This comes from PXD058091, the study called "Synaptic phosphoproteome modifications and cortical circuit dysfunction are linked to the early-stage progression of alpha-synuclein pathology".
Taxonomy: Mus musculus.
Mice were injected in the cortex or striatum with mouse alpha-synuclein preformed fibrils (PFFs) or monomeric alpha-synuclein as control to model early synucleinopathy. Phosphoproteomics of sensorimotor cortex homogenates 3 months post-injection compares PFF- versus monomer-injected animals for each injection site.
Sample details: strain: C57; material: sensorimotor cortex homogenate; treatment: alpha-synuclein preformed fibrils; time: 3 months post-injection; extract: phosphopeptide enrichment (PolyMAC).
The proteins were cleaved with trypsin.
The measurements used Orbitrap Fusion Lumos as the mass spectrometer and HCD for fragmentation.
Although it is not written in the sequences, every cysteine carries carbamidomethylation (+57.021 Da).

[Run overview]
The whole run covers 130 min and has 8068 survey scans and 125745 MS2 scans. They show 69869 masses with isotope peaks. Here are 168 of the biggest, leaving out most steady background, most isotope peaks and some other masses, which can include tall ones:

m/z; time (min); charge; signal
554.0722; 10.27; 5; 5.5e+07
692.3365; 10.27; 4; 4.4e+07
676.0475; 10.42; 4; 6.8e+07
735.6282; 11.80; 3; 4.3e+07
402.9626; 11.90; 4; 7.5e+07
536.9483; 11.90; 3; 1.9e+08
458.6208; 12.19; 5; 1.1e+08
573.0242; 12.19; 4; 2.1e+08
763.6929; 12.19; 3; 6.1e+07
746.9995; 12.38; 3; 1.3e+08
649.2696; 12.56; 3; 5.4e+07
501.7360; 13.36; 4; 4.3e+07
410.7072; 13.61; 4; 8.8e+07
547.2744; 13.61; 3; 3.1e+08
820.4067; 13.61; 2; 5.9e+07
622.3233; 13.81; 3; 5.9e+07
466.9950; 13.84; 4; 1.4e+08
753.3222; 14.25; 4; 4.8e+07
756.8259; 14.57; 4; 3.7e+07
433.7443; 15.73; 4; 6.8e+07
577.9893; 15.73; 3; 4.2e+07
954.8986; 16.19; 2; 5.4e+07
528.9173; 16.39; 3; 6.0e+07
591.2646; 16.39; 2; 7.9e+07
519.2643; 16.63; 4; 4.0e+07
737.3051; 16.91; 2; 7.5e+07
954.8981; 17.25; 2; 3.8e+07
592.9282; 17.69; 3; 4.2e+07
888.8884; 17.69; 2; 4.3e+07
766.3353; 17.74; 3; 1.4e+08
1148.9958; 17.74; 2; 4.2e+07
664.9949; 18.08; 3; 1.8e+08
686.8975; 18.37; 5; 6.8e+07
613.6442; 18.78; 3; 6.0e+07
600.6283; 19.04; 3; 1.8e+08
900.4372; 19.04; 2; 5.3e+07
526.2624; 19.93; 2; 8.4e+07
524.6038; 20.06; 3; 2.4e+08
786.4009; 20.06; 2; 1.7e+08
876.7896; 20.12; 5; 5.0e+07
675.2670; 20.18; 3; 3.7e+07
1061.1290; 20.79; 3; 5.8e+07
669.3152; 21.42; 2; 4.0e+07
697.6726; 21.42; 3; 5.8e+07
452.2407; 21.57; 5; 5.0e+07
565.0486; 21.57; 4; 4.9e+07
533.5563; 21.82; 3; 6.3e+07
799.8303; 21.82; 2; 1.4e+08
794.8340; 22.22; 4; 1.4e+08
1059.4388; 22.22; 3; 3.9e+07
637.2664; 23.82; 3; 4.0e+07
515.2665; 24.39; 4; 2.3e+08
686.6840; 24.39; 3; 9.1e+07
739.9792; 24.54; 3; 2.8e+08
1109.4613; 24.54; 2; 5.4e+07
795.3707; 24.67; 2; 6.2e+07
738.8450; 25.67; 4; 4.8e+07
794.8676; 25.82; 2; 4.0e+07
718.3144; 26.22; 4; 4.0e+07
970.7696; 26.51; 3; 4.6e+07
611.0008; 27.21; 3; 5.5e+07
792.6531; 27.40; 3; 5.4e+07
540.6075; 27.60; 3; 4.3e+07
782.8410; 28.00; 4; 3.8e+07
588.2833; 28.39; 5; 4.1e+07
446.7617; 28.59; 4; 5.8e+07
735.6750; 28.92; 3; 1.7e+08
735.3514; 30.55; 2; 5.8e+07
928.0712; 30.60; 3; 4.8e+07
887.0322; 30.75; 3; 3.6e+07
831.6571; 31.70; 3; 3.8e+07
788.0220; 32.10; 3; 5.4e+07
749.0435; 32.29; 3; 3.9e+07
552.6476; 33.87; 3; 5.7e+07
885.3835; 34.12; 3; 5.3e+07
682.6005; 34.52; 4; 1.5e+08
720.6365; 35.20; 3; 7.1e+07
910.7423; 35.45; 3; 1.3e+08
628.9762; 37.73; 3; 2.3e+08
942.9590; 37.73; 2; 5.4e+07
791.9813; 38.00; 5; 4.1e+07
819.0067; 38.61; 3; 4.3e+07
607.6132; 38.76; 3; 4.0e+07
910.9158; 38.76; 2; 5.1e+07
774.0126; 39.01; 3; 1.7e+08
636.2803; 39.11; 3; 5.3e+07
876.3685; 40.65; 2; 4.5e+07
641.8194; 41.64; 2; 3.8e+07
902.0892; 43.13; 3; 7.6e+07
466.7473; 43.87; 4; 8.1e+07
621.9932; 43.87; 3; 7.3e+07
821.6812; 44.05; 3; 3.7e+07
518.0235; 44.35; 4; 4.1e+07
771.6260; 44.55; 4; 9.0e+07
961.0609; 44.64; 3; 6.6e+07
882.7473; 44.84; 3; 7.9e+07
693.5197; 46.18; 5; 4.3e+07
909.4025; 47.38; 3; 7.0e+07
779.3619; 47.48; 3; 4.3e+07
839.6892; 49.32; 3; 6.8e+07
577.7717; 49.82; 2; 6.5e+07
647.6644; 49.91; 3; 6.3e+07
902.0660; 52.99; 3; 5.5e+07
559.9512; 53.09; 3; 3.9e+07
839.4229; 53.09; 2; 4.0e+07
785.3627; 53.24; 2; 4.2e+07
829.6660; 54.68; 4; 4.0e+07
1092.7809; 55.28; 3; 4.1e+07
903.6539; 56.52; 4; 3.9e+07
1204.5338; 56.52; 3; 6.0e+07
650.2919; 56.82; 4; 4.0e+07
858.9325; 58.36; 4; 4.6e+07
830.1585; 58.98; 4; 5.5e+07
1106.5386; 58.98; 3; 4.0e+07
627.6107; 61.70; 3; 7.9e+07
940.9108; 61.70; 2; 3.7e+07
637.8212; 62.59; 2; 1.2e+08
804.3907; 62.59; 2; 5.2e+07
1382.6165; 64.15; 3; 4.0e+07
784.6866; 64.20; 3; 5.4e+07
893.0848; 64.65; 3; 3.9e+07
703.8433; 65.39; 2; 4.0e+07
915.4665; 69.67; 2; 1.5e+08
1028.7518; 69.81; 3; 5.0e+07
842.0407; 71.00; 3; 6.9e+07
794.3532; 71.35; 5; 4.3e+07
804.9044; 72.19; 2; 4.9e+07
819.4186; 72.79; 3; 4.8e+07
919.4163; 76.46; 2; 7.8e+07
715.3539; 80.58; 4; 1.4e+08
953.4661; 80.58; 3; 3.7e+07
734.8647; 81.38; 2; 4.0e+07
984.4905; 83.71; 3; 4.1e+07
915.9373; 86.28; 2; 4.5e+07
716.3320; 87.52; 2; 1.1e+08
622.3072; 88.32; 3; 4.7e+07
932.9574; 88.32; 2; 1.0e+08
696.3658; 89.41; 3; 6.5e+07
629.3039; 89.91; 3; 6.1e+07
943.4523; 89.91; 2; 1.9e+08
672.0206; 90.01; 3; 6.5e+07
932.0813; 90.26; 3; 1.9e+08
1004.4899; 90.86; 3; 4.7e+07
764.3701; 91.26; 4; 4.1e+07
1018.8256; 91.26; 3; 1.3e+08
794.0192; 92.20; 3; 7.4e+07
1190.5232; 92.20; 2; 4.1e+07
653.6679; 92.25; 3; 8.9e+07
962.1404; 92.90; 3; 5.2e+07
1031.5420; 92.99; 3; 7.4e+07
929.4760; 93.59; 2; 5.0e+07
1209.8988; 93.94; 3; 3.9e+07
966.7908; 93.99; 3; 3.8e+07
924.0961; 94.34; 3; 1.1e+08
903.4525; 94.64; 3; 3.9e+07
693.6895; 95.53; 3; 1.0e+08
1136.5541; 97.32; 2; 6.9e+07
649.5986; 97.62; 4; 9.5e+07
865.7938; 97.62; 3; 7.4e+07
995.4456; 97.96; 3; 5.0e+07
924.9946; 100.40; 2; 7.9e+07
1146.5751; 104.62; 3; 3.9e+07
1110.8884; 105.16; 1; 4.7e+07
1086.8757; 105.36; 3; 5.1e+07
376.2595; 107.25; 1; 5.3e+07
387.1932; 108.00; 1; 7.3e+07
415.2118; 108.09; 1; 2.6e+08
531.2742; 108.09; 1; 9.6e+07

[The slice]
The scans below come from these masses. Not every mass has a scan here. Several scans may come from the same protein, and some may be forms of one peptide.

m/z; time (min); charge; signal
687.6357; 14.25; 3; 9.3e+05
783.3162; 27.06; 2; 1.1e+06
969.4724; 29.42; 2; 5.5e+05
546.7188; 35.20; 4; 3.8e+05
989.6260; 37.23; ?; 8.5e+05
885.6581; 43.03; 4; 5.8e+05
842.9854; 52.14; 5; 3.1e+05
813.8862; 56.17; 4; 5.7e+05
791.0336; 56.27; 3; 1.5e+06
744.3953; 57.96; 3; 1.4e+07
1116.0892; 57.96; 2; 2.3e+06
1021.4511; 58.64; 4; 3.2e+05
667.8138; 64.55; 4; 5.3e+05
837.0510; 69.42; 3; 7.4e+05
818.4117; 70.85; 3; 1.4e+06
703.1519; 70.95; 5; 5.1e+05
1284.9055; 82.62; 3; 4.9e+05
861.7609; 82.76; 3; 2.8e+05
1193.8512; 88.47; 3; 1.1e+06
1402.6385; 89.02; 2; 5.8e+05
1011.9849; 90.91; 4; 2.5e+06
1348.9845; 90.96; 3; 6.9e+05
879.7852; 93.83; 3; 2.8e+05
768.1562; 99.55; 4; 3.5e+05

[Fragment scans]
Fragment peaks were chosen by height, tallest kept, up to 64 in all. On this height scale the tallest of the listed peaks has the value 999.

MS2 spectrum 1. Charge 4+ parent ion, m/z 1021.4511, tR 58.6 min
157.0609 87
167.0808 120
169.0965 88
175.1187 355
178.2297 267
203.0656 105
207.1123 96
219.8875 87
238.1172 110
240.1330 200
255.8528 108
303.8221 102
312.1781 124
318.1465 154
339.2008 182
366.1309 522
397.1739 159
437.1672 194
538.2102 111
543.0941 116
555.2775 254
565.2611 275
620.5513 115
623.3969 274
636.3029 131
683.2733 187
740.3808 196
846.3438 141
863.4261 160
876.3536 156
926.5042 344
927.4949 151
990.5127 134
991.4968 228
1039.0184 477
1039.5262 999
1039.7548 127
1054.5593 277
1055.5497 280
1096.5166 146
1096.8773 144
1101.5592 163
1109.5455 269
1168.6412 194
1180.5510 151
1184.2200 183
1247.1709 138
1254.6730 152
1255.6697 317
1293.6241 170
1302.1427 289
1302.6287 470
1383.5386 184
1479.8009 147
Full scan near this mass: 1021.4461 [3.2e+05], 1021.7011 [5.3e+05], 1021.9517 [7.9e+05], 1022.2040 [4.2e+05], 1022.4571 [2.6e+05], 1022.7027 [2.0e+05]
Peak annotations: 1039.5262 is y19^2+ isotope, 366.1309 is b3, 1039.0184 is y19^2+, 175.1187 is y1, 926.5042 is y8, 1255.6697 is y11 isotope, 1054.5593 is y9, 623.3969 is y5, 240.1330 is int. AAP, 437.1672 is b4, 683.2733 is b6-18, 1254.6730 is y11, 990.5127 is y18^2+, 312.1781 is y2, 538.2102 is b5, 203.0656 is b2
Sequences that fit: {"SDYATYSNSNHAAPSSNAS[Phospho]PPEGFASHSLQTSDVVIHR picked at isotope +1": "30%", "SDYATYSNSNHAAPS[Phospho]SNASPPEGFASHSLQTSDVVIHR picked at isotope +1": "10%", "SDYATYSNS[Phospho]NHAAPSSNASPPEGFASHSLQTSDVVIHR picked at isotope +1": "10%", "SDYATYSNSNHAAPSS[Phospho]NASPPEGFASHSLQTSDVVIHR picked at isotope +1": "10%"}
Source protein: Membrane-associated guanylate kinase, WW and PDZ domain-containing protein 2 (Magi2, Q9WVQ1), if the peptide is right

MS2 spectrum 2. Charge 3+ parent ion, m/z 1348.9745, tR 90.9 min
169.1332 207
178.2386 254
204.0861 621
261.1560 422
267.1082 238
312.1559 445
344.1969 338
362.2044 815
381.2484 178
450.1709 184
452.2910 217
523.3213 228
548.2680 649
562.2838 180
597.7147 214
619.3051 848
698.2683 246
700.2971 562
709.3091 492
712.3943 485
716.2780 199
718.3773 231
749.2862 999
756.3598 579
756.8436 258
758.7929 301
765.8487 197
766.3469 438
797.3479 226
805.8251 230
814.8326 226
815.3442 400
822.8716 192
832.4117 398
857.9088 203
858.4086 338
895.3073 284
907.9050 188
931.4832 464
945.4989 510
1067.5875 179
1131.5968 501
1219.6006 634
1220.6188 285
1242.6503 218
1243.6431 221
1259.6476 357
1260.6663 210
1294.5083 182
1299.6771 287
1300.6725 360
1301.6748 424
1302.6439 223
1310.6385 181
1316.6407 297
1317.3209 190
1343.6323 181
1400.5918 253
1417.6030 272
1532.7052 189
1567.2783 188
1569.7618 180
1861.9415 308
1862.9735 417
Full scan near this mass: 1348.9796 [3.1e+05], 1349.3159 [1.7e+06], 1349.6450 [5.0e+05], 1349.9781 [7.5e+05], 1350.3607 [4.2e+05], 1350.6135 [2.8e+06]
Peak annotations: 749.2862 is b13-18^2+, 619.3051 is y7, 362.2044 is y4, 548.2680 is y6, 945.4989 is y10, 1131.5968 is y12, 709.3091 is b13-98^2+, 931.4832 is y18^2+, 312.1559 is int. PVD, 261.1560 is y3, 815.3442 is b7-98, 832.4117 is y9, 1259.6476 is y13, 344.1969 is y4-18, 858.4086 is b16-98^2+ isotope, 1861.9415 is y18, 895.3073 is b7-18, 1417.6030 is b13-98, 267.1082 is b2, 718.3773 is y8, 805.8251 is b14-18^2+, 814.8326 is b14^2+, 857.9088 is b16-98^2+, 716.2780 is b6-98, 765.8487 is b14-98^2+, 450.1709 is b4-98
Sequences that fit: {"EHS[Phospho]NEHVTESVADLLALEEPVDYKQSVLNVAGETGGK": "80%", "EHSNEHVTES[Phospho]VADLLALEEPVDYKQSVLNVAGETGGK": "5%"}
Source protein: Sodium-dependent neutral amino acid transporter SLC6A17 (Slc6a17, Q8BJI1)

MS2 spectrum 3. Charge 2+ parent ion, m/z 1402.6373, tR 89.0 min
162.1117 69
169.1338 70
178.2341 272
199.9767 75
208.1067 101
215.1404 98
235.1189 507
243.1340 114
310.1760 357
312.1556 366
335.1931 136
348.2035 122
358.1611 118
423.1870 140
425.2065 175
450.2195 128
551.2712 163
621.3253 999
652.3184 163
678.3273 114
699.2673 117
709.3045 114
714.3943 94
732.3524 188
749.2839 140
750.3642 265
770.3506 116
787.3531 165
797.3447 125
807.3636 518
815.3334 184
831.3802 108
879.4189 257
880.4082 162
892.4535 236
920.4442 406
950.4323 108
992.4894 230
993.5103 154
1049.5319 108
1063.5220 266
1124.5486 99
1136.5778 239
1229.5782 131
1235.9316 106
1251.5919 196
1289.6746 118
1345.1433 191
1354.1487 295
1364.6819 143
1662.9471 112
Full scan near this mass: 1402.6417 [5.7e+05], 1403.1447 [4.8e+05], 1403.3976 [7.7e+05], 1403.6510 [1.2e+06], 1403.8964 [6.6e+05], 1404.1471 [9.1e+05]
Peak annotations: 621.3253 is y5, 312.1556 is int. PVD, 310.1760 is y2, 1063.5220 is y9, 750.3642 is y6, 879.4189 is y7, 992.4894 is y8, 732.3524 is y6-18, 815.3334 is b7-98, 425.2065 is y3, 749.2839 is b13-18^2+, 1289.6746 is y11, 709.3045 is b13-98^2+
Sequences that fit: {"EHS[Phospho]NEHVTESVADLLALEEPVDYK": "45%", "EHSNEHVTES[Phospho]VADLLALEEPVDYK": "30%", "EHSNEHVT[Phospho]ESVADLLALEEPVDYK": "15%"}
Source protein: Sodium-dependent neutral amino acid transporter SLC6A17 (Slc6a17, Q8BJI1)

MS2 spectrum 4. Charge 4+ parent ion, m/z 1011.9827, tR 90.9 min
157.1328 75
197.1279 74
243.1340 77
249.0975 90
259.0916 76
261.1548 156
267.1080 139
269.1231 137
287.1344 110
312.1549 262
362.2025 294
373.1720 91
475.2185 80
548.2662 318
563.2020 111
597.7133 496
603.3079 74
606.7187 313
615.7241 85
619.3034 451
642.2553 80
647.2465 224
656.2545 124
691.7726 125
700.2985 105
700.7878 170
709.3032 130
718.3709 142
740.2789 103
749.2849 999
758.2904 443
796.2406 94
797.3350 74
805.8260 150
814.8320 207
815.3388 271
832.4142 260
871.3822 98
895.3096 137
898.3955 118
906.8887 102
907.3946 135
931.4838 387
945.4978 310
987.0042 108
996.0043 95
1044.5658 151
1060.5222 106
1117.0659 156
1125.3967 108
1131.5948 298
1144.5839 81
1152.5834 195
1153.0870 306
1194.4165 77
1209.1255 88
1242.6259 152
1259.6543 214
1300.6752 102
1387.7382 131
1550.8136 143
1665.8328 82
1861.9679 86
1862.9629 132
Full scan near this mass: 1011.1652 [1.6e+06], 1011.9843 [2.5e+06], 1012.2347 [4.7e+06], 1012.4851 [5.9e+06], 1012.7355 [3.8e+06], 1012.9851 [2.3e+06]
Peak annotations: 749.2849 is b13-18^2+, 619.3034 is y7, 758.2904 is b13^2+, 931.4838 is y18^2+, 548.2662 is y6, 606.7187 is b10-18^2+, 945.4978 is y10, 1153.0870 is y22^2+ isotope, 1131.5948 is y12, 362.2025 is y4, 815.3388 is b7-98, 312.1549 is int. PVD, 832.4142 is y9, 1259.6543 is y13, 814.8320 is b14^2+, 1152.5834 is y22^2+, 261.1548 is y3, 1117.0659 is y21^2+, 1242.6259 is y13-17, 1044.5658 is y11, 805.8260 is b14-18^2+, 1550.8136 is y15, 718.3709 is y8, 267.1080 is b2, 895.3096 is b7-18, 907.3946 is b16^2+ isotope, 1862.9629 is y18 isotope, 1387.7382 is y14, 709.3032 is b13-98^2+, 691.7726 is b12-18^2+, 656.2545 is b11-18^2+, 563.2020 is b9-18^2+, 1125.3967 is b9-18, 987.0042 is y19-18^2+, 1060.5222 is y20^2+, 906.8887 is b16^2+, 996.0043 is y19^2+, 796.2406 is b6-18, 373.1720 is int. SVAD, 249.0975 is b2-18, 1209.1255 is y23^2+, 1861.9679 is y18, 615.7241 is b10^2+, 1665.8328 is y16, 475.2185 is int. PVDY, 243.1340 is int. LE, 259.0916 is int. EE, 603.3079 is int. PVDYK, 197.1279 is int. PV
Sequences that fit: {"EHS[Phospho]NEHVTESVADLLALEEPVDYKQSVLNVAGETGGK": "98%"}
Source protein: Sodium-dependent neutral amino acid transporter SLC6A17 (Slc6a17, Q8BJI1)

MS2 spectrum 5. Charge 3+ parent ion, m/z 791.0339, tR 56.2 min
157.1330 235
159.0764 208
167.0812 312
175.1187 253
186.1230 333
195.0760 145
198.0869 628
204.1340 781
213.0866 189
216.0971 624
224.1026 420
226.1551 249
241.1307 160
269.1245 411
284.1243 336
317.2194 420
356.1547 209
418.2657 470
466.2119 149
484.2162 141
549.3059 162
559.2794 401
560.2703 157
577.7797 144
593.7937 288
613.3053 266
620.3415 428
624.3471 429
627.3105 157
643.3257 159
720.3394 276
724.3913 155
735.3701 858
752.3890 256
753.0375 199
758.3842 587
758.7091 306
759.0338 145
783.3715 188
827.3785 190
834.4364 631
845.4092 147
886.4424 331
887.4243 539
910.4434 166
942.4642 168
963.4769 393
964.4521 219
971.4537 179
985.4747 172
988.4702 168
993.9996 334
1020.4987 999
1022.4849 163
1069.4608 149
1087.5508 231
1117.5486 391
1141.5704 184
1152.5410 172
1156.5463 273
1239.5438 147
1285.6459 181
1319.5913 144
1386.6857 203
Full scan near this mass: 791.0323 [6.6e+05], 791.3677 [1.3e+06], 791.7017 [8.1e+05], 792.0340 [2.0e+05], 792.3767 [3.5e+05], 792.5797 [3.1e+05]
Peak annotations: 1020.4987 is y10, 735.3701 is y7, 204.1340 is y2, 834.4364 is y8, 198.0869 is b3-18, 216.0971 is b3, 758.3842 is b9, 887.4243 is b10, 418.2657 is y4, 620.3415 is y6, 317.2194 is y3, 269.1245 is b4-18, 559.2794 is y11^2+, 963.4769 is y9, 1117.5486 is y11, 284.1243 is int. PGE, 993.9996 is y20-98^2+, 186.1230 is y2-18, 886.4424 is y18-98^2+, 593.7937 is y12-98^2+, 720.3394 is b16-98^2+, 1156.5463 is b13-98, 1087.5508 is b12, 356.1547 is b5-18, 159.0764 is int. SA, 1386.6857 is y14-98, 827.3785 is b18-98^2+, 1285.6459 is y13-98, 971.4537 is b11-17, 988.4702 is b11, 549.3059 is y5, 643.3257 is y13-98^2+, 627.3105 is b14-98^2+, 484.2162 is b6-18
Sequences that fit: {"AGSASQGKAETVS[Phospho]PGEVDAMTLGK": "99%"}
Source protein: G protein-regulated inducer of neurite outgrowth 1 (Gprin1, Q3UNH4)

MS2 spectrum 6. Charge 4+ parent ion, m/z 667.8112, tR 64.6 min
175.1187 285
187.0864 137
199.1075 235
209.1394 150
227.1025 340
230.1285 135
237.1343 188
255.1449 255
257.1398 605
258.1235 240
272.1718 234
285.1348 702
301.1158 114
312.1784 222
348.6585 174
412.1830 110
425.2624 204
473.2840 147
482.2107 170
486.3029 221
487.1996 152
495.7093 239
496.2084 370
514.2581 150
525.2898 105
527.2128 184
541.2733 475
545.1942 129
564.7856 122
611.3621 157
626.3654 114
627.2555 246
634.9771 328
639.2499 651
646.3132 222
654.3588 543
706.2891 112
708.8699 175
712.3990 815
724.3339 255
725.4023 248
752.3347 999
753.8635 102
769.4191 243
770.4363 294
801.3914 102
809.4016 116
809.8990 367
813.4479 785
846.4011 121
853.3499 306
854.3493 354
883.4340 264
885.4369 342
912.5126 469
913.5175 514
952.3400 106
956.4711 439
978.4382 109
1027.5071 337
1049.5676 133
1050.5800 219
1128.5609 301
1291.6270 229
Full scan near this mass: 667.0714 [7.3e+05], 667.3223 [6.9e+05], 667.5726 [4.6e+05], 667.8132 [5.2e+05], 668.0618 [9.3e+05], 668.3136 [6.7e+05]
Peak annotations: 752.3347 is b6, 639.2499 is b5, 654.3588 is b6-98, 541.2733 is b5-98, 956.4711 is y8, 885.4369 is y7, 1027.5071 is y9, 1128.5609 is y10, 175.1187 is y1, 725.4023 is y6, 1291.6270 is y11, 312.1784 is y2, 646.3132 is y11^2+, 425.2624 is y3, 527.2128 is int. PEGQD, 611.3621 is y5, 514.2581 is y9^2+, 564.7856 is y10^2+, 301.1158 is int. GQD, 412.1830 is int. PEGQ, 978.4382 is b8
Sequences that fit: {"RVS[Phospho]TDLPEGQDVYTAACNSVIHR": "80%", "RVST[Phospho]DLPEGQDVYTAACNSVIHR": "20%"}
Source protein: HECT-type E3 ubiquitin transferase (Herc1, E9PZP8)

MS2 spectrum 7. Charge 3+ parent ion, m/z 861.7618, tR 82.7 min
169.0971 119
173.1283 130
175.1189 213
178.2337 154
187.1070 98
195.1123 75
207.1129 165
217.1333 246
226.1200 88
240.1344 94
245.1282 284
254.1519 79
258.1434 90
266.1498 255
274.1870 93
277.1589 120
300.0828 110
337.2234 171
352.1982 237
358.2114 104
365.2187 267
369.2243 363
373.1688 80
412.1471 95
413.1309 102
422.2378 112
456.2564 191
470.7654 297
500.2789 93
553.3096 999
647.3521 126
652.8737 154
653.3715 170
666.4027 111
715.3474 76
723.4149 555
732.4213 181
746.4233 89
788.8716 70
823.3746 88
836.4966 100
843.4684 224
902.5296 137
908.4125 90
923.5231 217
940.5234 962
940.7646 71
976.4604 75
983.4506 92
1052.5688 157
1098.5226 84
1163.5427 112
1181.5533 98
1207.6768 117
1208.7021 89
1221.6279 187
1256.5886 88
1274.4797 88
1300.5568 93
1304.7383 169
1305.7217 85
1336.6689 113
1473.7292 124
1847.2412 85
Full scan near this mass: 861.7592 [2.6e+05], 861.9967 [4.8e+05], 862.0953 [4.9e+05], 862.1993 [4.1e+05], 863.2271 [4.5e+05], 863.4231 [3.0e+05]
Peak annotations: 940.5234 is y8, 470.7654 is y8^2+, 365.2187 is int. PPAV, 266.1498 is int. APP, 843.4684 is y7, 175.1189 is y1, 653.3715 is y12^2+ isotope, 1304.7383 is y12, 652.8737 is y12^2+, 647.3521 is y5, 169.0971 is b2-18, 1207.6768 is y11, 422.2378 is y7^2+, 1181.5533 is b13-98, 187.1070 is b2, 240.1344 is b3-18, 500.2789 is y4, 274.1870 is y2, 258.1434 is b3, 746.4233 is y6
Sequences that fit: {"SVATGPM[Oxidation]T[Phospho]PQAAAPPAVPPVFPEVR": "75%", "SVAT[Phospho]GPM[Oxidation]TPQAAAPPAVPPVFPEVR": "15%"}
Source protein: G protein-regulated inducer of neurite outgrowth 1 (Gprin1, Q3UNH4)

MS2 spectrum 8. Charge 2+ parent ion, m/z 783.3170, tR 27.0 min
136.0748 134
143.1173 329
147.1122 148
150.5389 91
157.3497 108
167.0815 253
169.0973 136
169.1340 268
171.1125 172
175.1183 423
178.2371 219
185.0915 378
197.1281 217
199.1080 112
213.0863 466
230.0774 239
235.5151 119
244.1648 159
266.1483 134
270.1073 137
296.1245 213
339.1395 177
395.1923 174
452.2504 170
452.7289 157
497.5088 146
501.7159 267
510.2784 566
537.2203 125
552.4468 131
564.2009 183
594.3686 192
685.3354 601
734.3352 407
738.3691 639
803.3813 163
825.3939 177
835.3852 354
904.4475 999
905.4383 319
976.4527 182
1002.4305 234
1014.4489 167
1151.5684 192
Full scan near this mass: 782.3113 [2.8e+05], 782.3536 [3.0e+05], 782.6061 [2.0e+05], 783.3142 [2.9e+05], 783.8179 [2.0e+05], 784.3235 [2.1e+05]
Peak annotations: 904.4475 is y8-98, 738.3691 is y6, 510.2784 is y4, 175.1183 is y1, 734.3352 is prec-98^2+, 169.1340 is a2, 501.7159 is y8^2+, 1002.4305 is y8, 197.1281 is b2, 564.2009 is b5, 395.1923 is b4-98, 171.1125 is int. PT-28, 452.7289 is y8-98^2+, 169.0973 is int. AP, 266.1483 is b3-98, 199.1080 is int. PT
Sequences that fit: {"VPS[Phospho]EAPS[Phospho]PMPTHR": "99%"}
Source protein: Sodium-dependent neutral amino acid transporter SLC6A17 (Slc6a17, Q8BJI1)

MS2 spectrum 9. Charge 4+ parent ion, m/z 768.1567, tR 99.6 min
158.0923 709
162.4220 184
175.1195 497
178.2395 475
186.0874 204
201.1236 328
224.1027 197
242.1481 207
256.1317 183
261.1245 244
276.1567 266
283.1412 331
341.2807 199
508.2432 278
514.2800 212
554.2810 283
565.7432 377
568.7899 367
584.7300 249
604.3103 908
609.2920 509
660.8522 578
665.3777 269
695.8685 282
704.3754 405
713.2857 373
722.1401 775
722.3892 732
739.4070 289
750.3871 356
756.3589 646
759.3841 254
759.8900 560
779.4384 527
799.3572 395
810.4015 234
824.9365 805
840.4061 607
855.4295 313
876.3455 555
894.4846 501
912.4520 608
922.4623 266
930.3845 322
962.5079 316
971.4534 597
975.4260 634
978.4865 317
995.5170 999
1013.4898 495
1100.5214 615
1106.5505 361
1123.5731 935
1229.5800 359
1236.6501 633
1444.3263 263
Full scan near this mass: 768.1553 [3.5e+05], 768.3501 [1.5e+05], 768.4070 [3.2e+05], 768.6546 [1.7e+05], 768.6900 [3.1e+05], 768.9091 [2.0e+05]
Peak annotations: 995.5170 is y8, 1123.5731 is y9, 158.0923 is a2, 1236.6501 is y10, 779.4384 is y6, 894.4846 is y7, 175.1195 is y1, 1106.5505 is y9-17, 283.1412 is b3, 978.4865 is y8-17, 855.4295 is b9, 739.4070 is y12^2+, 242.1481 is int. AVA, 186.0874 is b2
Sequences that fit: {"NAPPSFAVAVTHEAISQLLQTDLSEFKR": "90%"}
Source protein: Protein phosphatase 1F (Ppm1f, Q8CGA0)

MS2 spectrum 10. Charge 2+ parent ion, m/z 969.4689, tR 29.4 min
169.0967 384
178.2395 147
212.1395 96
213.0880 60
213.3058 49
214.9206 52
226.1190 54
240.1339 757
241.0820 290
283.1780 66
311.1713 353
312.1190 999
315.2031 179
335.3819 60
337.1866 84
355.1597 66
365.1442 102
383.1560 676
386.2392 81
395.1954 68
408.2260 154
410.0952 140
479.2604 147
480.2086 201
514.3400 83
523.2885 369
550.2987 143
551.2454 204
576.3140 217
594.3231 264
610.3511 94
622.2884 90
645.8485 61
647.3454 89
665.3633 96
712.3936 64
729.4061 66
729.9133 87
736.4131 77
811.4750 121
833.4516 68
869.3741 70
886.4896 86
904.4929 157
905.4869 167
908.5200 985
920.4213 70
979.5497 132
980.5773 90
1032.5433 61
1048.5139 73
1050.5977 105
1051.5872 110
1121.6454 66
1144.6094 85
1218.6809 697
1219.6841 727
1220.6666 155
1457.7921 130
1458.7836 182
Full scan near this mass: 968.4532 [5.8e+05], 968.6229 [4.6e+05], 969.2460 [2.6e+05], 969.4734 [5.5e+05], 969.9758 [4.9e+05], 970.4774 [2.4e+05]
Peak annotations: 312.1190 is b3-98, 908.5200 is y9, 240.1339 is int. AAP, 1219.6841 is y13 isotope, 1218.6809 is y13, 383.1560 is b4-98, 169.0967 is int. AP, 523.2885 is int. PPAEK, 311.1713 is int. AAPA, 241.0820 is b2-98, 594.3231 is int. PPAEKA, 551.2454 is b6-98, 480.2086 is b5-98, 1458.7836 is y16 isotope, 315.2031 is y3, 408.2260 is int. PAAPA, 479.2604 is int. PAAPAA, 410.0952 is b3, 979.5497 is y10, 1457.7921 is y16, 811.4750 is y8, 1050.5977 is y11, 622.2884 is b7-98, 729.9133 is y16^2+ isotope, 337.1866 is int. PAAP, 514.3400 is y5, 386.2392 is y4, 395.1954 is int. PPAE, 729.4061 is y16^2+, 1121.6454 is y12
Sequences that fit: {"[Acetyl]-S[Phospho]EAAPAAPAAAPPAEKAPAK": "99%"}
Source protein: Histone H1.2 (H1-2, P15864)

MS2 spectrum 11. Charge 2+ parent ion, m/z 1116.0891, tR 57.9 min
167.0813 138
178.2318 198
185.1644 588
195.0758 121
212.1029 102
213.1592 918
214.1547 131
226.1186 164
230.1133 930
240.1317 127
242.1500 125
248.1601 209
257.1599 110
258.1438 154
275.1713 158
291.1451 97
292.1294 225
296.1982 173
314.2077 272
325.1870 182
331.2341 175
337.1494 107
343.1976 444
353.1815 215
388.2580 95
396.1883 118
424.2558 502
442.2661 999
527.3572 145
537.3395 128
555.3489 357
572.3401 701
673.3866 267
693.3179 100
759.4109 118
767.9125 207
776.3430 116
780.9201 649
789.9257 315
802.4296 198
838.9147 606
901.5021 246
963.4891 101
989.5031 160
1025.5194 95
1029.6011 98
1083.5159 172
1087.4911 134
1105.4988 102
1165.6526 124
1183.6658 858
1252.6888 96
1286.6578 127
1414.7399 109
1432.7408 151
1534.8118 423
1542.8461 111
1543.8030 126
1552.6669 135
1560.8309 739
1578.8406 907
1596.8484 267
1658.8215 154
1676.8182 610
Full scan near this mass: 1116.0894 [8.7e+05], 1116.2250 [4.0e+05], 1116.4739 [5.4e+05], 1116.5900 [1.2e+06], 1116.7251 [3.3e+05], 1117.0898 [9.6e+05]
Peak annotations: 442.2661 is b4, 230.1133 is int. TQ, 213.1592 is b2, 1578.8406 is y16-98, 1183.6658 is y11, 572.3401 is y5, 1676.8182 is y16, 838.9147 is y16^2+, 185.1644 is a2, 424.2558 is b4-18, 343.1976 is int. ITQ, 555.3489 is b5, 789.9257 is y16-98^2+, 314.2077 is b3, 673.3866 is y6, 901.5021 is y8, 802.4296 is y7, 325.1870 is int. ITQ-18, 296.1982 is b3-18, 226.1186 is int. PGA, 275.1713 is y2, 1658.8215 is y16-18, 258.1438 is y2-17, 527.3572 is a5, 214.1547 is int. QI-28, 537.3395 is b5-18, 242.1500 is int. QI, 1165.6526 is y11-18, 257.1599 is y2-18, 212.1029 is int. TQ-18, 1029.6011 is y9, 1252.6888 is y12-98, 388.2580 is y3
Sequences that fit: {"VITQIPGATS[Phospho]PGKVETPSLQK": "95%"}
Source protein: G protein-regulated inducer of neurite outgrowth 1 (Gprin1, Q3UNH4)

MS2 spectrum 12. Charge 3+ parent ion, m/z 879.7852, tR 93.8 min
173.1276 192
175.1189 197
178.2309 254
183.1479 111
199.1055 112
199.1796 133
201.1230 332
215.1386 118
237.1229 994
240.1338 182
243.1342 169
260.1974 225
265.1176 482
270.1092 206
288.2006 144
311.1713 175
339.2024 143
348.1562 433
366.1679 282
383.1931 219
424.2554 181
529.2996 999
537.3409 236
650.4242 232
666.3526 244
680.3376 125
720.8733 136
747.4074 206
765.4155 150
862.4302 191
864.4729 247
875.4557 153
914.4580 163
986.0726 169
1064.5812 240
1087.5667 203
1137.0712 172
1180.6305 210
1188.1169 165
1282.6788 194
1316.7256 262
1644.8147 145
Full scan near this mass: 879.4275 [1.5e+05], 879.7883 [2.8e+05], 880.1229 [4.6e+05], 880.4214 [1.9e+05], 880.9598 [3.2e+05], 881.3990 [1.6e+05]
Peak annotations: 529.2996 is y5, 237.1229 is a2, 265.1176 is b2, 348.1562 is b3-18, 201.1230 is int. TV, 366.1679 is b3, 666.3526 is y6, 1064.5812 is y10, 260.1974 is y2, 383.1931 is int. PGDL, 270.1092 is int. PGD, 747.4074 is y7-18, 1282.6788 is y12, 173.1276 is int. TV-28, 243.1342 is int. LE, 875.4557 is y16-18^2+, 765.4155 is y7, 1644.8147 is b14, 215.1386 is int. LE-28
Sequences that fit: {"TYTVYLELEKDFAAEVVHPGDLK": "90%"}
Source protein: Tyrosine--tRNA ligase, cytoplasmic (Yars1, Q91WQ3)

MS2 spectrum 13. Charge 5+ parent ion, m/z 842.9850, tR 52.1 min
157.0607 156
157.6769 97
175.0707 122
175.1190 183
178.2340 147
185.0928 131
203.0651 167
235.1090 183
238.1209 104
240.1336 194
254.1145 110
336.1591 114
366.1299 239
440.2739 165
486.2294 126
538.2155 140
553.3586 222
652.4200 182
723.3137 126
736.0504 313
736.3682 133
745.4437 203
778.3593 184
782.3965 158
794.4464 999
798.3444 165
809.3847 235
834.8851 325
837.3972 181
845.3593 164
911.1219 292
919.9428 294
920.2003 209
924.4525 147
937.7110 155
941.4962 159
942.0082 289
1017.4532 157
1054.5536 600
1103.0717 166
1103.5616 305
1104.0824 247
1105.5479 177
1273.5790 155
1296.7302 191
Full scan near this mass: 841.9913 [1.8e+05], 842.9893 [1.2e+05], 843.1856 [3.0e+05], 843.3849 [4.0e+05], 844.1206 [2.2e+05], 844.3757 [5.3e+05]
Peak annotations: 1054.5536 is y19^2+, 366.1299 is b3, 553.3586 is y4, 240.1336 is int. AAP, 652.4200 is y5, 203.0651 is b2, 1103.0717 is y20^2+, 440.2739 is y3, 941.4962 is y17^2+, 538.2155 is b5, 175.0707 is a2
Sequences that fit: {"SDYATYSNSNHAAPSSNAS[Phospho]PPEGFASHSLQTSDVVIHRK picked at isotope +1": "25%", "SDYATYSNSNHAAPS[Phospho]SNASPPEGFASHSLQTSDVVIHRK picked at isotope +1": "10%", "SDYATYSNSNHAAPSS[Phospho]NASPPEGFASHSLQTSDVVIHRK picked at isotope +1": "10%", "SDYATYSNS[Phospho]NHAAPSSNASPPEGFASHSLQTSDVVIHRK picked at isotope +1": "5%"}
Source protein: Membrane-associated guanylate kinase, WW and PDZ domain-containing protein 2 (Magi2, Q9WVQ1), if the peptide is right

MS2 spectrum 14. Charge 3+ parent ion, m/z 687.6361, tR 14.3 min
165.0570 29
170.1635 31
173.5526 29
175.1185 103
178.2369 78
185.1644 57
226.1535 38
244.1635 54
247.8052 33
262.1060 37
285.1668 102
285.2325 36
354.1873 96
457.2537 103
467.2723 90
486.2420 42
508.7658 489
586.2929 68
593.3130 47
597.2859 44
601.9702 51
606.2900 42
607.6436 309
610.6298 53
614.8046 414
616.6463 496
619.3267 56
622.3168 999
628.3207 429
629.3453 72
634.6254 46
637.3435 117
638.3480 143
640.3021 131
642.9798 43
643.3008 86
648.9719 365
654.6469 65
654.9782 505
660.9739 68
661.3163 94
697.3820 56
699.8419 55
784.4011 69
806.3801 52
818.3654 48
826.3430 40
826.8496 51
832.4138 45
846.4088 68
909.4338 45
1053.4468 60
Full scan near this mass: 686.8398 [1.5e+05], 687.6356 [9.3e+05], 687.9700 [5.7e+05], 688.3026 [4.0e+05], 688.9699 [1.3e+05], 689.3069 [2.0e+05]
Peak annotations: 654.9782 is prec-98^3+, 508.7658 is y9^2+, 614.8046 is y11^2+, 175.1185 is y1, 457.2537 is y4, 285.1668 is b2, 354.1873 is b3-98, 467.2723 is b4-98, 784.4011 is y7-17, 699.8419 is y13-98^2+, 606.2900 is y11-17^2+
Sequences that fit: {"RQS[Phospho]LTS[Phospho]PDSQSTRPANR": "85%"}
Source protein: HECT-type E3 ubiquitin transferase (Herc1, E9PZP8)

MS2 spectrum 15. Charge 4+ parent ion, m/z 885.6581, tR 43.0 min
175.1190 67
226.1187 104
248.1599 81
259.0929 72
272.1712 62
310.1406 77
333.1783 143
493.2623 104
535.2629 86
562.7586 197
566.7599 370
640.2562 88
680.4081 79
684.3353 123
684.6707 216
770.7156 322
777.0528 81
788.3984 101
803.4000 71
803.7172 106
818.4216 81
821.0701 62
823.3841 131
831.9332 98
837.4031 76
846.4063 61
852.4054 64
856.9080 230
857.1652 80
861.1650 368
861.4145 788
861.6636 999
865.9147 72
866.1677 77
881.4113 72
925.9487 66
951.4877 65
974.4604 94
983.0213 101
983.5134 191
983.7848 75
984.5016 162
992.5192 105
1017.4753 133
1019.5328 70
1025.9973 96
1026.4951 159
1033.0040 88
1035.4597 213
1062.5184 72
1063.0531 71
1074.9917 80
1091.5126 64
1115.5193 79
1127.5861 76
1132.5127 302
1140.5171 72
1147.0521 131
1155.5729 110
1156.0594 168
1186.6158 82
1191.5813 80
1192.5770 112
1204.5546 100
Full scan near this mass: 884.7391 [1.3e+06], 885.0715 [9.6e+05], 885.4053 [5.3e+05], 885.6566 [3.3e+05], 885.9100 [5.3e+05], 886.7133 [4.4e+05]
Peak annotations: 861.6636 is prec-98^4+ 2nd isotope, 861.4145 is prec-98^4+ isotope, 566.7599 is y11^2+, 861.1650 is prec-98^4+, 1132.5127 is y11, 1035.4597 is y10, 562.7586 is b11-98^2+, 1026.4951 is b19-98^2+ isotope, 333.1783 is b6-98^2+, 1017.4753 is b18^2+, 823.3841 is y8, 1155.5729 is b21-98^2+, 493.2623 is y5, 1204.5546 is b21^2+, 1025.9973 is b19-98^2+, 640.2562 is int. PPDNTD, 248.1599 is y2, 1074.9917 is b19^2+, 310.1406 is int. PPD, 1140.5171 is b20^2+, 1091.5126 is b20-98^2+
Sequences that fit: {"RERPGS[Phospho]TGEGDLVSLRENDMKPPDNTDSASTK": "80%", "RERPGST[Phospho]GEGDLVSLRENDMKPPDNTDSASTK": "5%"}
Source protein: G protein-regulated inducer of neurite outgrowth 1 (Gprin1, Q3UNH4)

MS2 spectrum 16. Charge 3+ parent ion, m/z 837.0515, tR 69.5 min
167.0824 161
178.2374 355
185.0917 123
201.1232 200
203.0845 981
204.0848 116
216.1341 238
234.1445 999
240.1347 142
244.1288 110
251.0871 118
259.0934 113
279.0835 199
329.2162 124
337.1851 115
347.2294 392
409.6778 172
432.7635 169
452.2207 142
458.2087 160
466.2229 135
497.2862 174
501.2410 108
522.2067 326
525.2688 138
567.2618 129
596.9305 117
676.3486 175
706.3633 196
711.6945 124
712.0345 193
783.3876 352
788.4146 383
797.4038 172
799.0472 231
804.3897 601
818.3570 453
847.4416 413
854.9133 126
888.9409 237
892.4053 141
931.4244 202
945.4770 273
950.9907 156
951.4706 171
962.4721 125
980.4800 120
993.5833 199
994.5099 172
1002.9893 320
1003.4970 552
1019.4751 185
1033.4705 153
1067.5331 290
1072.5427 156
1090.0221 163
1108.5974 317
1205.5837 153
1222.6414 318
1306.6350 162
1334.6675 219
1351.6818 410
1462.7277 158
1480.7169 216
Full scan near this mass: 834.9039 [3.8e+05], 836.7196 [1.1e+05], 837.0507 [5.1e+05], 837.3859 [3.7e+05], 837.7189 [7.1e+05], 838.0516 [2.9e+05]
Peak annotations: 234.1445 is y2, 804.3897 is prec-98^3+, 1003.4970 is y17-98^2+ isotope, 818.3570 is b7-98, 1351.6818 is y11, 347.2294 is y3, 788.4146 is y13-18^2+, 522.2067 is b4, 1002.9893 is y17-98^2+, 1222.6414 is y10, 1108.5974 is y9, 945.4770 is y16-98^2+, 216.1341 is y2-18, 888.9409 is y15-98^2+, 1334.6675 is y11-17, 1480.7169 is y12, 931.4244 is b8-98, 201.1232 is int. LS, 279.0835 is b2, 993.5833 is y8, 676.3486 is y11^2+, 497.2862 is y8^2+, 409.6778 is b7-98^2+, 797.4038 is y13^2+, 432.7635 is y7^2+, 458.2087 is b4-64, 1462.7277 is y12-18, 466.2229 is b8-98^2+, 329.2162 is y3-18, 251.0871 is a2, 259.0934 is int. EE, 244.1288 is int. KD
Sequences that fit: {"MM[Oxidation]KDIS[Phospho]NLEENDETRFILSK": "65%", "M[Oxidation]MKDIS[Phospho]NLEENDETRFILSK": "35%"}
Source protein: Sodium-dependent neutral amino acid transporter SLC6A17 (Slc6a17, Q8BJI1)

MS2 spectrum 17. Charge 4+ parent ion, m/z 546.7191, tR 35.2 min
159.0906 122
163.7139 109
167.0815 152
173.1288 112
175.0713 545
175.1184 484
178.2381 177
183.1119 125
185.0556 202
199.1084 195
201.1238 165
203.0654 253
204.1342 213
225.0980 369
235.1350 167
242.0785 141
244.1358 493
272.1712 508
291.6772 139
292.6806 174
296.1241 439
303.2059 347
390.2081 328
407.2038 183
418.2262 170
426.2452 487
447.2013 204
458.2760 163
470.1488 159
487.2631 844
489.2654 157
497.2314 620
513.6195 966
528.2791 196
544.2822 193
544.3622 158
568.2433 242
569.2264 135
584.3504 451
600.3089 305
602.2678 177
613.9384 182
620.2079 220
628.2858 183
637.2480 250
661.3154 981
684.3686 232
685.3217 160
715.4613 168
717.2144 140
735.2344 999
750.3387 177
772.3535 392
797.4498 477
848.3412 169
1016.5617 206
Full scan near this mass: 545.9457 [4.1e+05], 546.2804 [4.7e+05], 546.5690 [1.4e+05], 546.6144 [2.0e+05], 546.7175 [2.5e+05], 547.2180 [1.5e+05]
Peak annotations: nothing assigned
Sequences that fit: none found

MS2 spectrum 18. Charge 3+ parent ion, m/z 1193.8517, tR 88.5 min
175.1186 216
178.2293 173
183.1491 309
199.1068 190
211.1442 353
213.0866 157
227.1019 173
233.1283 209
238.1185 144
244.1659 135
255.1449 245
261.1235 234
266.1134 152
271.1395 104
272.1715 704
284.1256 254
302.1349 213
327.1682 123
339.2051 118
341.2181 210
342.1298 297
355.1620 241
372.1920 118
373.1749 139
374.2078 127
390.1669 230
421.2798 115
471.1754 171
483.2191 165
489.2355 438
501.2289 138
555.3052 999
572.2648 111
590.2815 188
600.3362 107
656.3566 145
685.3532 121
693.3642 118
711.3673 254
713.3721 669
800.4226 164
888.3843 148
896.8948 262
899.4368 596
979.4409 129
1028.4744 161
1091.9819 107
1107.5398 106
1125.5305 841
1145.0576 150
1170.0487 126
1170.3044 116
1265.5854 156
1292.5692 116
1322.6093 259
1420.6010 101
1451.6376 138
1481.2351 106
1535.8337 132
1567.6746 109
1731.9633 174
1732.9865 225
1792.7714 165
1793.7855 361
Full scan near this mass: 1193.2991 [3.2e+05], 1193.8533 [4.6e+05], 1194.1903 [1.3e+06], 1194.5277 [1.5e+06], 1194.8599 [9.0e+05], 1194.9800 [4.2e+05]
Peak annotations: 555.3052 is y4, 1125.5305 is y10, 272.1715 is y2, 713.3721 is y6, 899.4368 is y8, 489.2355 is int. PLYD, 211.1442 is int. PL, 183.1491 is int. PL-28, 342.1298 is int. PED, 896.8948 is y17-98^2+, 1322.6093 is y13-98, 284.1256 is b3-18, 711.3673 is b7, 255.1449 is y2-17, 355.1620 is b4-18, 261.1235 is int. PY, 390.1669 is int. PYE, 175.1186 is y1, 302.1349 is b3, 233.1283 is int. PY-28, 199.1068 is int. TP, 590.2815 is int. PLYDT, 227.1019 is int. EP, 471.1754 is int. EPED, 483.2191 is b5-18, 1792.7714 is y17-98, 1028.4744 is y9, 213.0866 is b2-18, 1265.5854 is y12-98, 656.3566 is y5, 373.1749 is b4, 501.2289 is b5, 374.2078 is int. PLY, 693.3642 is b7-18, 339.2051 is int. QPL, 421.2798 is int. PLPL, 271.1395 is int. AAQ, 1420.6010 is y13
Sequences that fit: {"ETAAQPLPLYDTPYEPEDEGAS[Phospho]PEGEGTPWPR": "99%"}
Source protein: SH2 domain-containing adapter protein F (Shf, Q8CG80)

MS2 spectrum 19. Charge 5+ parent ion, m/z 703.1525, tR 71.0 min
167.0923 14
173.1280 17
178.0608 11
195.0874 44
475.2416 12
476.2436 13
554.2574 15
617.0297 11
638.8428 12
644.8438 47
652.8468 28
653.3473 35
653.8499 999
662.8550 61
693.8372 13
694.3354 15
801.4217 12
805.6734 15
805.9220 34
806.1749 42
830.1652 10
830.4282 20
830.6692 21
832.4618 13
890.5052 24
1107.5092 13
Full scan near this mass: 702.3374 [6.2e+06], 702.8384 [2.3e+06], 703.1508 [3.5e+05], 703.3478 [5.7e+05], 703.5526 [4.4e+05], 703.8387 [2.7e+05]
Peak annotations: 195.0874 is b2, 890.5052 is y8, 167.0923 is a2, 617.0297 is y17^3+
Sequences that fit: {"GHPGPHS[Phospho]PMLDLDNDVRPSVLGHLSQTASLKR": "50%", "GHPGPHSPMLDLDNDVRPS[Phospho]VLGHLSQTASLKR": "10%"}
Source protein: Exocyst complex component 2 (Exoc2, Q9D4H1), if the peptide is right

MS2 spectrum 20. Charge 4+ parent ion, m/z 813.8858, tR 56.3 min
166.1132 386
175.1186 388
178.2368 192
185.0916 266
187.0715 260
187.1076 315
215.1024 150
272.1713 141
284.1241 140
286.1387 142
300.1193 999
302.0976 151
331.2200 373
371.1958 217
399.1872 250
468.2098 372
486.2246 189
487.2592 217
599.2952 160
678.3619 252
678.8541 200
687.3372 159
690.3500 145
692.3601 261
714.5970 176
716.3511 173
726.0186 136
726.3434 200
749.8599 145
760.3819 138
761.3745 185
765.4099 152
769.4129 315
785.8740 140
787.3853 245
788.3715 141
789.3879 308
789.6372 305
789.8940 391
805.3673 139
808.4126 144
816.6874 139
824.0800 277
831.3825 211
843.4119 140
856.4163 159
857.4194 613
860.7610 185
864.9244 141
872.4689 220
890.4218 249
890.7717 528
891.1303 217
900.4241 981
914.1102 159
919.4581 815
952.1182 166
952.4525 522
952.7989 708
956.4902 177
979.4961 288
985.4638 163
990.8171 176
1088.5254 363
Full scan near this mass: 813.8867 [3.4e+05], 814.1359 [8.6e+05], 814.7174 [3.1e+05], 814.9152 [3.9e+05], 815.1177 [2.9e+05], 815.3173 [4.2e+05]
Peak annotations: 300.1193 is b3, 900.4241 is y16^2+, 952.4525 is y25^3+ isotope, 789.8940 is prec-98^4+ 2nd isotope, 175.1186 is y1, 166.1132 is y2^2+, 331.2200 is y2, 468.2098 is b5-18, 1088.5254 is y20-98^2+, 187.1076 is int. VS, 789.3879 is prec-98^4+, 789.6372 is prec-98^4+ isotope, 979.4961 is b9, 185.0916 is b2, 187.0715 is int. AD, 678.3619 is b13-98^2+, 399.1872 is b4, 787.3853 is y14^2+, 872.4689 is y7, 371.1958 is a4, 487.2592 is y8^2+, 831.3825 is b15-18^2+, 726.3434 is y19^3+, 486.2246 is b5, 956.4902 is y8-17, 952.1182 is y25^3+, 856.4163 is y22^3+, 687.3372 is y12^2+, 215.1024 is int. DV, 286.1387 is int. ADV
Sequences that fit: {"[Acetyl]-AADVSVTHRPPLS[Phospho]PEAEAEAETPETVDRR": "98%"}
Source protein: Ribonucleoprotein PTB-binding 1 (Raver1, Q9CW46)

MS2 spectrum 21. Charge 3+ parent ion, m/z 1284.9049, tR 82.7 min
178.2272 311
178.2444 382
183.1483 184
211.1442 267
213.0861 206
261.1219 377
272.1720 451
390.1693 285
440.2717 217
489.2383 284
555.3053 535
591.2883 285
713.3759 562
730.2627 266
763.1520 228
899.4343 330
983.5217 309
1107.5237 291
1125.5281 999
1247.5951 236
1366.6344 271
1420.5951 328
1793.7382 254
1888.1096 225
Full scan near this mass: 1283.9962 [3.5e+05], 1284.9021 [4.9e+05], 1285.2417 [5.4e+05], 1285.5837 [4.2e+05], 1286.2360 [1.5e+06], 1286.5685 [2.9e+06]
Peak annotations: 1125.5281 is y10, 713.3759 is y6, 555.3053 is y4, 272.1720 is y2, 261.1219 is int. PY, 899.4343 is y8, 1420.5951 is y13, 983.5217 is b10, 1107.5237 is y10-18, 390.1693 is int. PYE, 489.2383 is int. PLYD, 211.1442 is int. PL, 183.1483 is int. PL-28
Sequences that fit: {"GSKETAAQPLPLYDTPYEPEDEGAS[Phospho]PEGEGTPWPR picked at isotope +1": "60%"}
Source protein: SH2 domain-containing adapter protein F (Shf, Q8CG80), if the peptide is right

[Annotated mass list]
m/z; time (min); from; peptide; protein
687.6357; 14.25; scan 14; RQS[Phospho]LTS[Phospho]PDSQSTRPANR; Herc1
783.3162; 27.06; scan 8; VPS[Phospho]EAPS[Phospho]PMPTHR; Slc6a17
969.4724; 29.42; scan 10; [Acetyl]-S[Phospho]EAAPAAPAAAPPAEKAPAK; H1-2
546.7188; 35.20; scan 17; no label; -
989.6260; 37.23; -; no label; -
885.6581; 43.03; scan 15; RERPGS[Phospho]TGEGDLVSLRENDMKPPDNTDSASTK (site uncertain); Gprin1
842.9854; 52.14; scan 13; SDYATYSNSNHAAPSSNAS[Phospho]PPEGFASHSLQTSDVVIHRK picked at isotope +1 (only a guess); Magi2, if the peptide is right
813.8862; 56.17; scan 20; [Acetyl]-AADVSVTHRPPLS[Phospho]PEAEAEAETPETVDRR; Raver1
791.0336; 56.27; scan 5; AGSASQGKAETVS[Phospho]PGEVDAMTLGK; Gprin1
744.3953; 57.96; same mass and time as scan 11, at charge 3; VITQIPGATS[Phospho]PGKVETPSLQK; Gprin1
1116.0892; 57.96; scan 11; VITQIPGATS[Phospho]PGKVETPSLQK; Gprin1
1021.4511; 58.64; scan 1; SDYATYSNSNHAAPSSNAS[Phospho]PPEGFASHSLQTSDVVIHR picked at isotope +1 (only a guess); Magi2, if the peptide is right
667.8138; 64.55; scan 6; RVS[Phospho]TDLPEGQDVYTAACNSVIHR (site uncertain); Herc1
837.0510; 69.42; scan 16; MM[Oxidation]KDIS[Phospho]NLEENDETRFILSK (site uncertain); Slc6a17
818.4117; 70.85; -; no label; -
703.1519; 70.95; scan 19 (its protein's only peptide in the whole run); GHPGPHS[Phospho]PMLDLDNDVRPSVLGHLSQTASLKR (only a guess); Exoc2, if the peptide is right (rests on one peptide)
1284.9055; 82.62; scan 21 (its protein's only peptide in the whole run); GSKETAAQPLPLYDTPYEPEDEGAS[Phospho]PEGEGTPWPR picked at isotope +1 (uncertain); Shf, if the peptide is right (rests on one peptide)
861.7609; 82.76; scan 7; SVATGPM[Oxidation]T[Phospho]PQAAAPPAVPPVFPEVR (site uncertain); Gprin1
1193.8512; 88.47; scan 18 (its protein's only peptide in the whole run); ETAAQPLPLYDTPYEPEDEGAS[Phospho]PEGEGTPWPR; Shf (rests on one peptide)
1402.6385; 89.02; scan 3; EHS[Phospho]NEHVTESVADLLALEEPVDYK (site uncertain); Slc6a17
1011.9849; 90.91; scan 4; EHS[Phospho]NEHVTESVADLLALEEPVDYKQSVLNVAGETGGK; Slc6a17
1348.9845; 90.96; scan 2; EHS[Phospho]NEHVTESVADLLALEEPVDYKQSVLNVAGETGGK (site uncertain); Slc6a17
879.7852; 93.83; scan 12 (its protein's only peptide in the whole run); TYTVYLELEKDFAAEVVHPGDLK; Yars1 (rests on one peptide)
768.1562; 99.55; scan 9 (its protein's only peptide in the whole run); NAPPSFAVAVTHEAISQLLQTDLSEFKR; Ppm1f (rests on one peptide)

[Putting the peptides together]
- Scans 2, 3, 4, 8 and 16: 4 peptides of Sodium-dependent neutral amino acid transporter SLC6A17 (Slc6a17, Q8BJI1). These scans cover residues 11-47 and 660-692 of its 727 residues.
- Scans 5, 7, 11 and 15: 4 peptides of G protein-regulated inducer of neurite outgrowth 1 (Gprin1, Q3UNH4). These scans cover residues 214-245, 483-506, 567-587 and 788-812 of its 932 residues.
- Scans 6 and 14: 2 peptides of HECT-type E3 ubiquitin transferase (Herc1, E9PZP8). These scans cover residues 1426-1448 and 2716-2732 of its 4859 residues.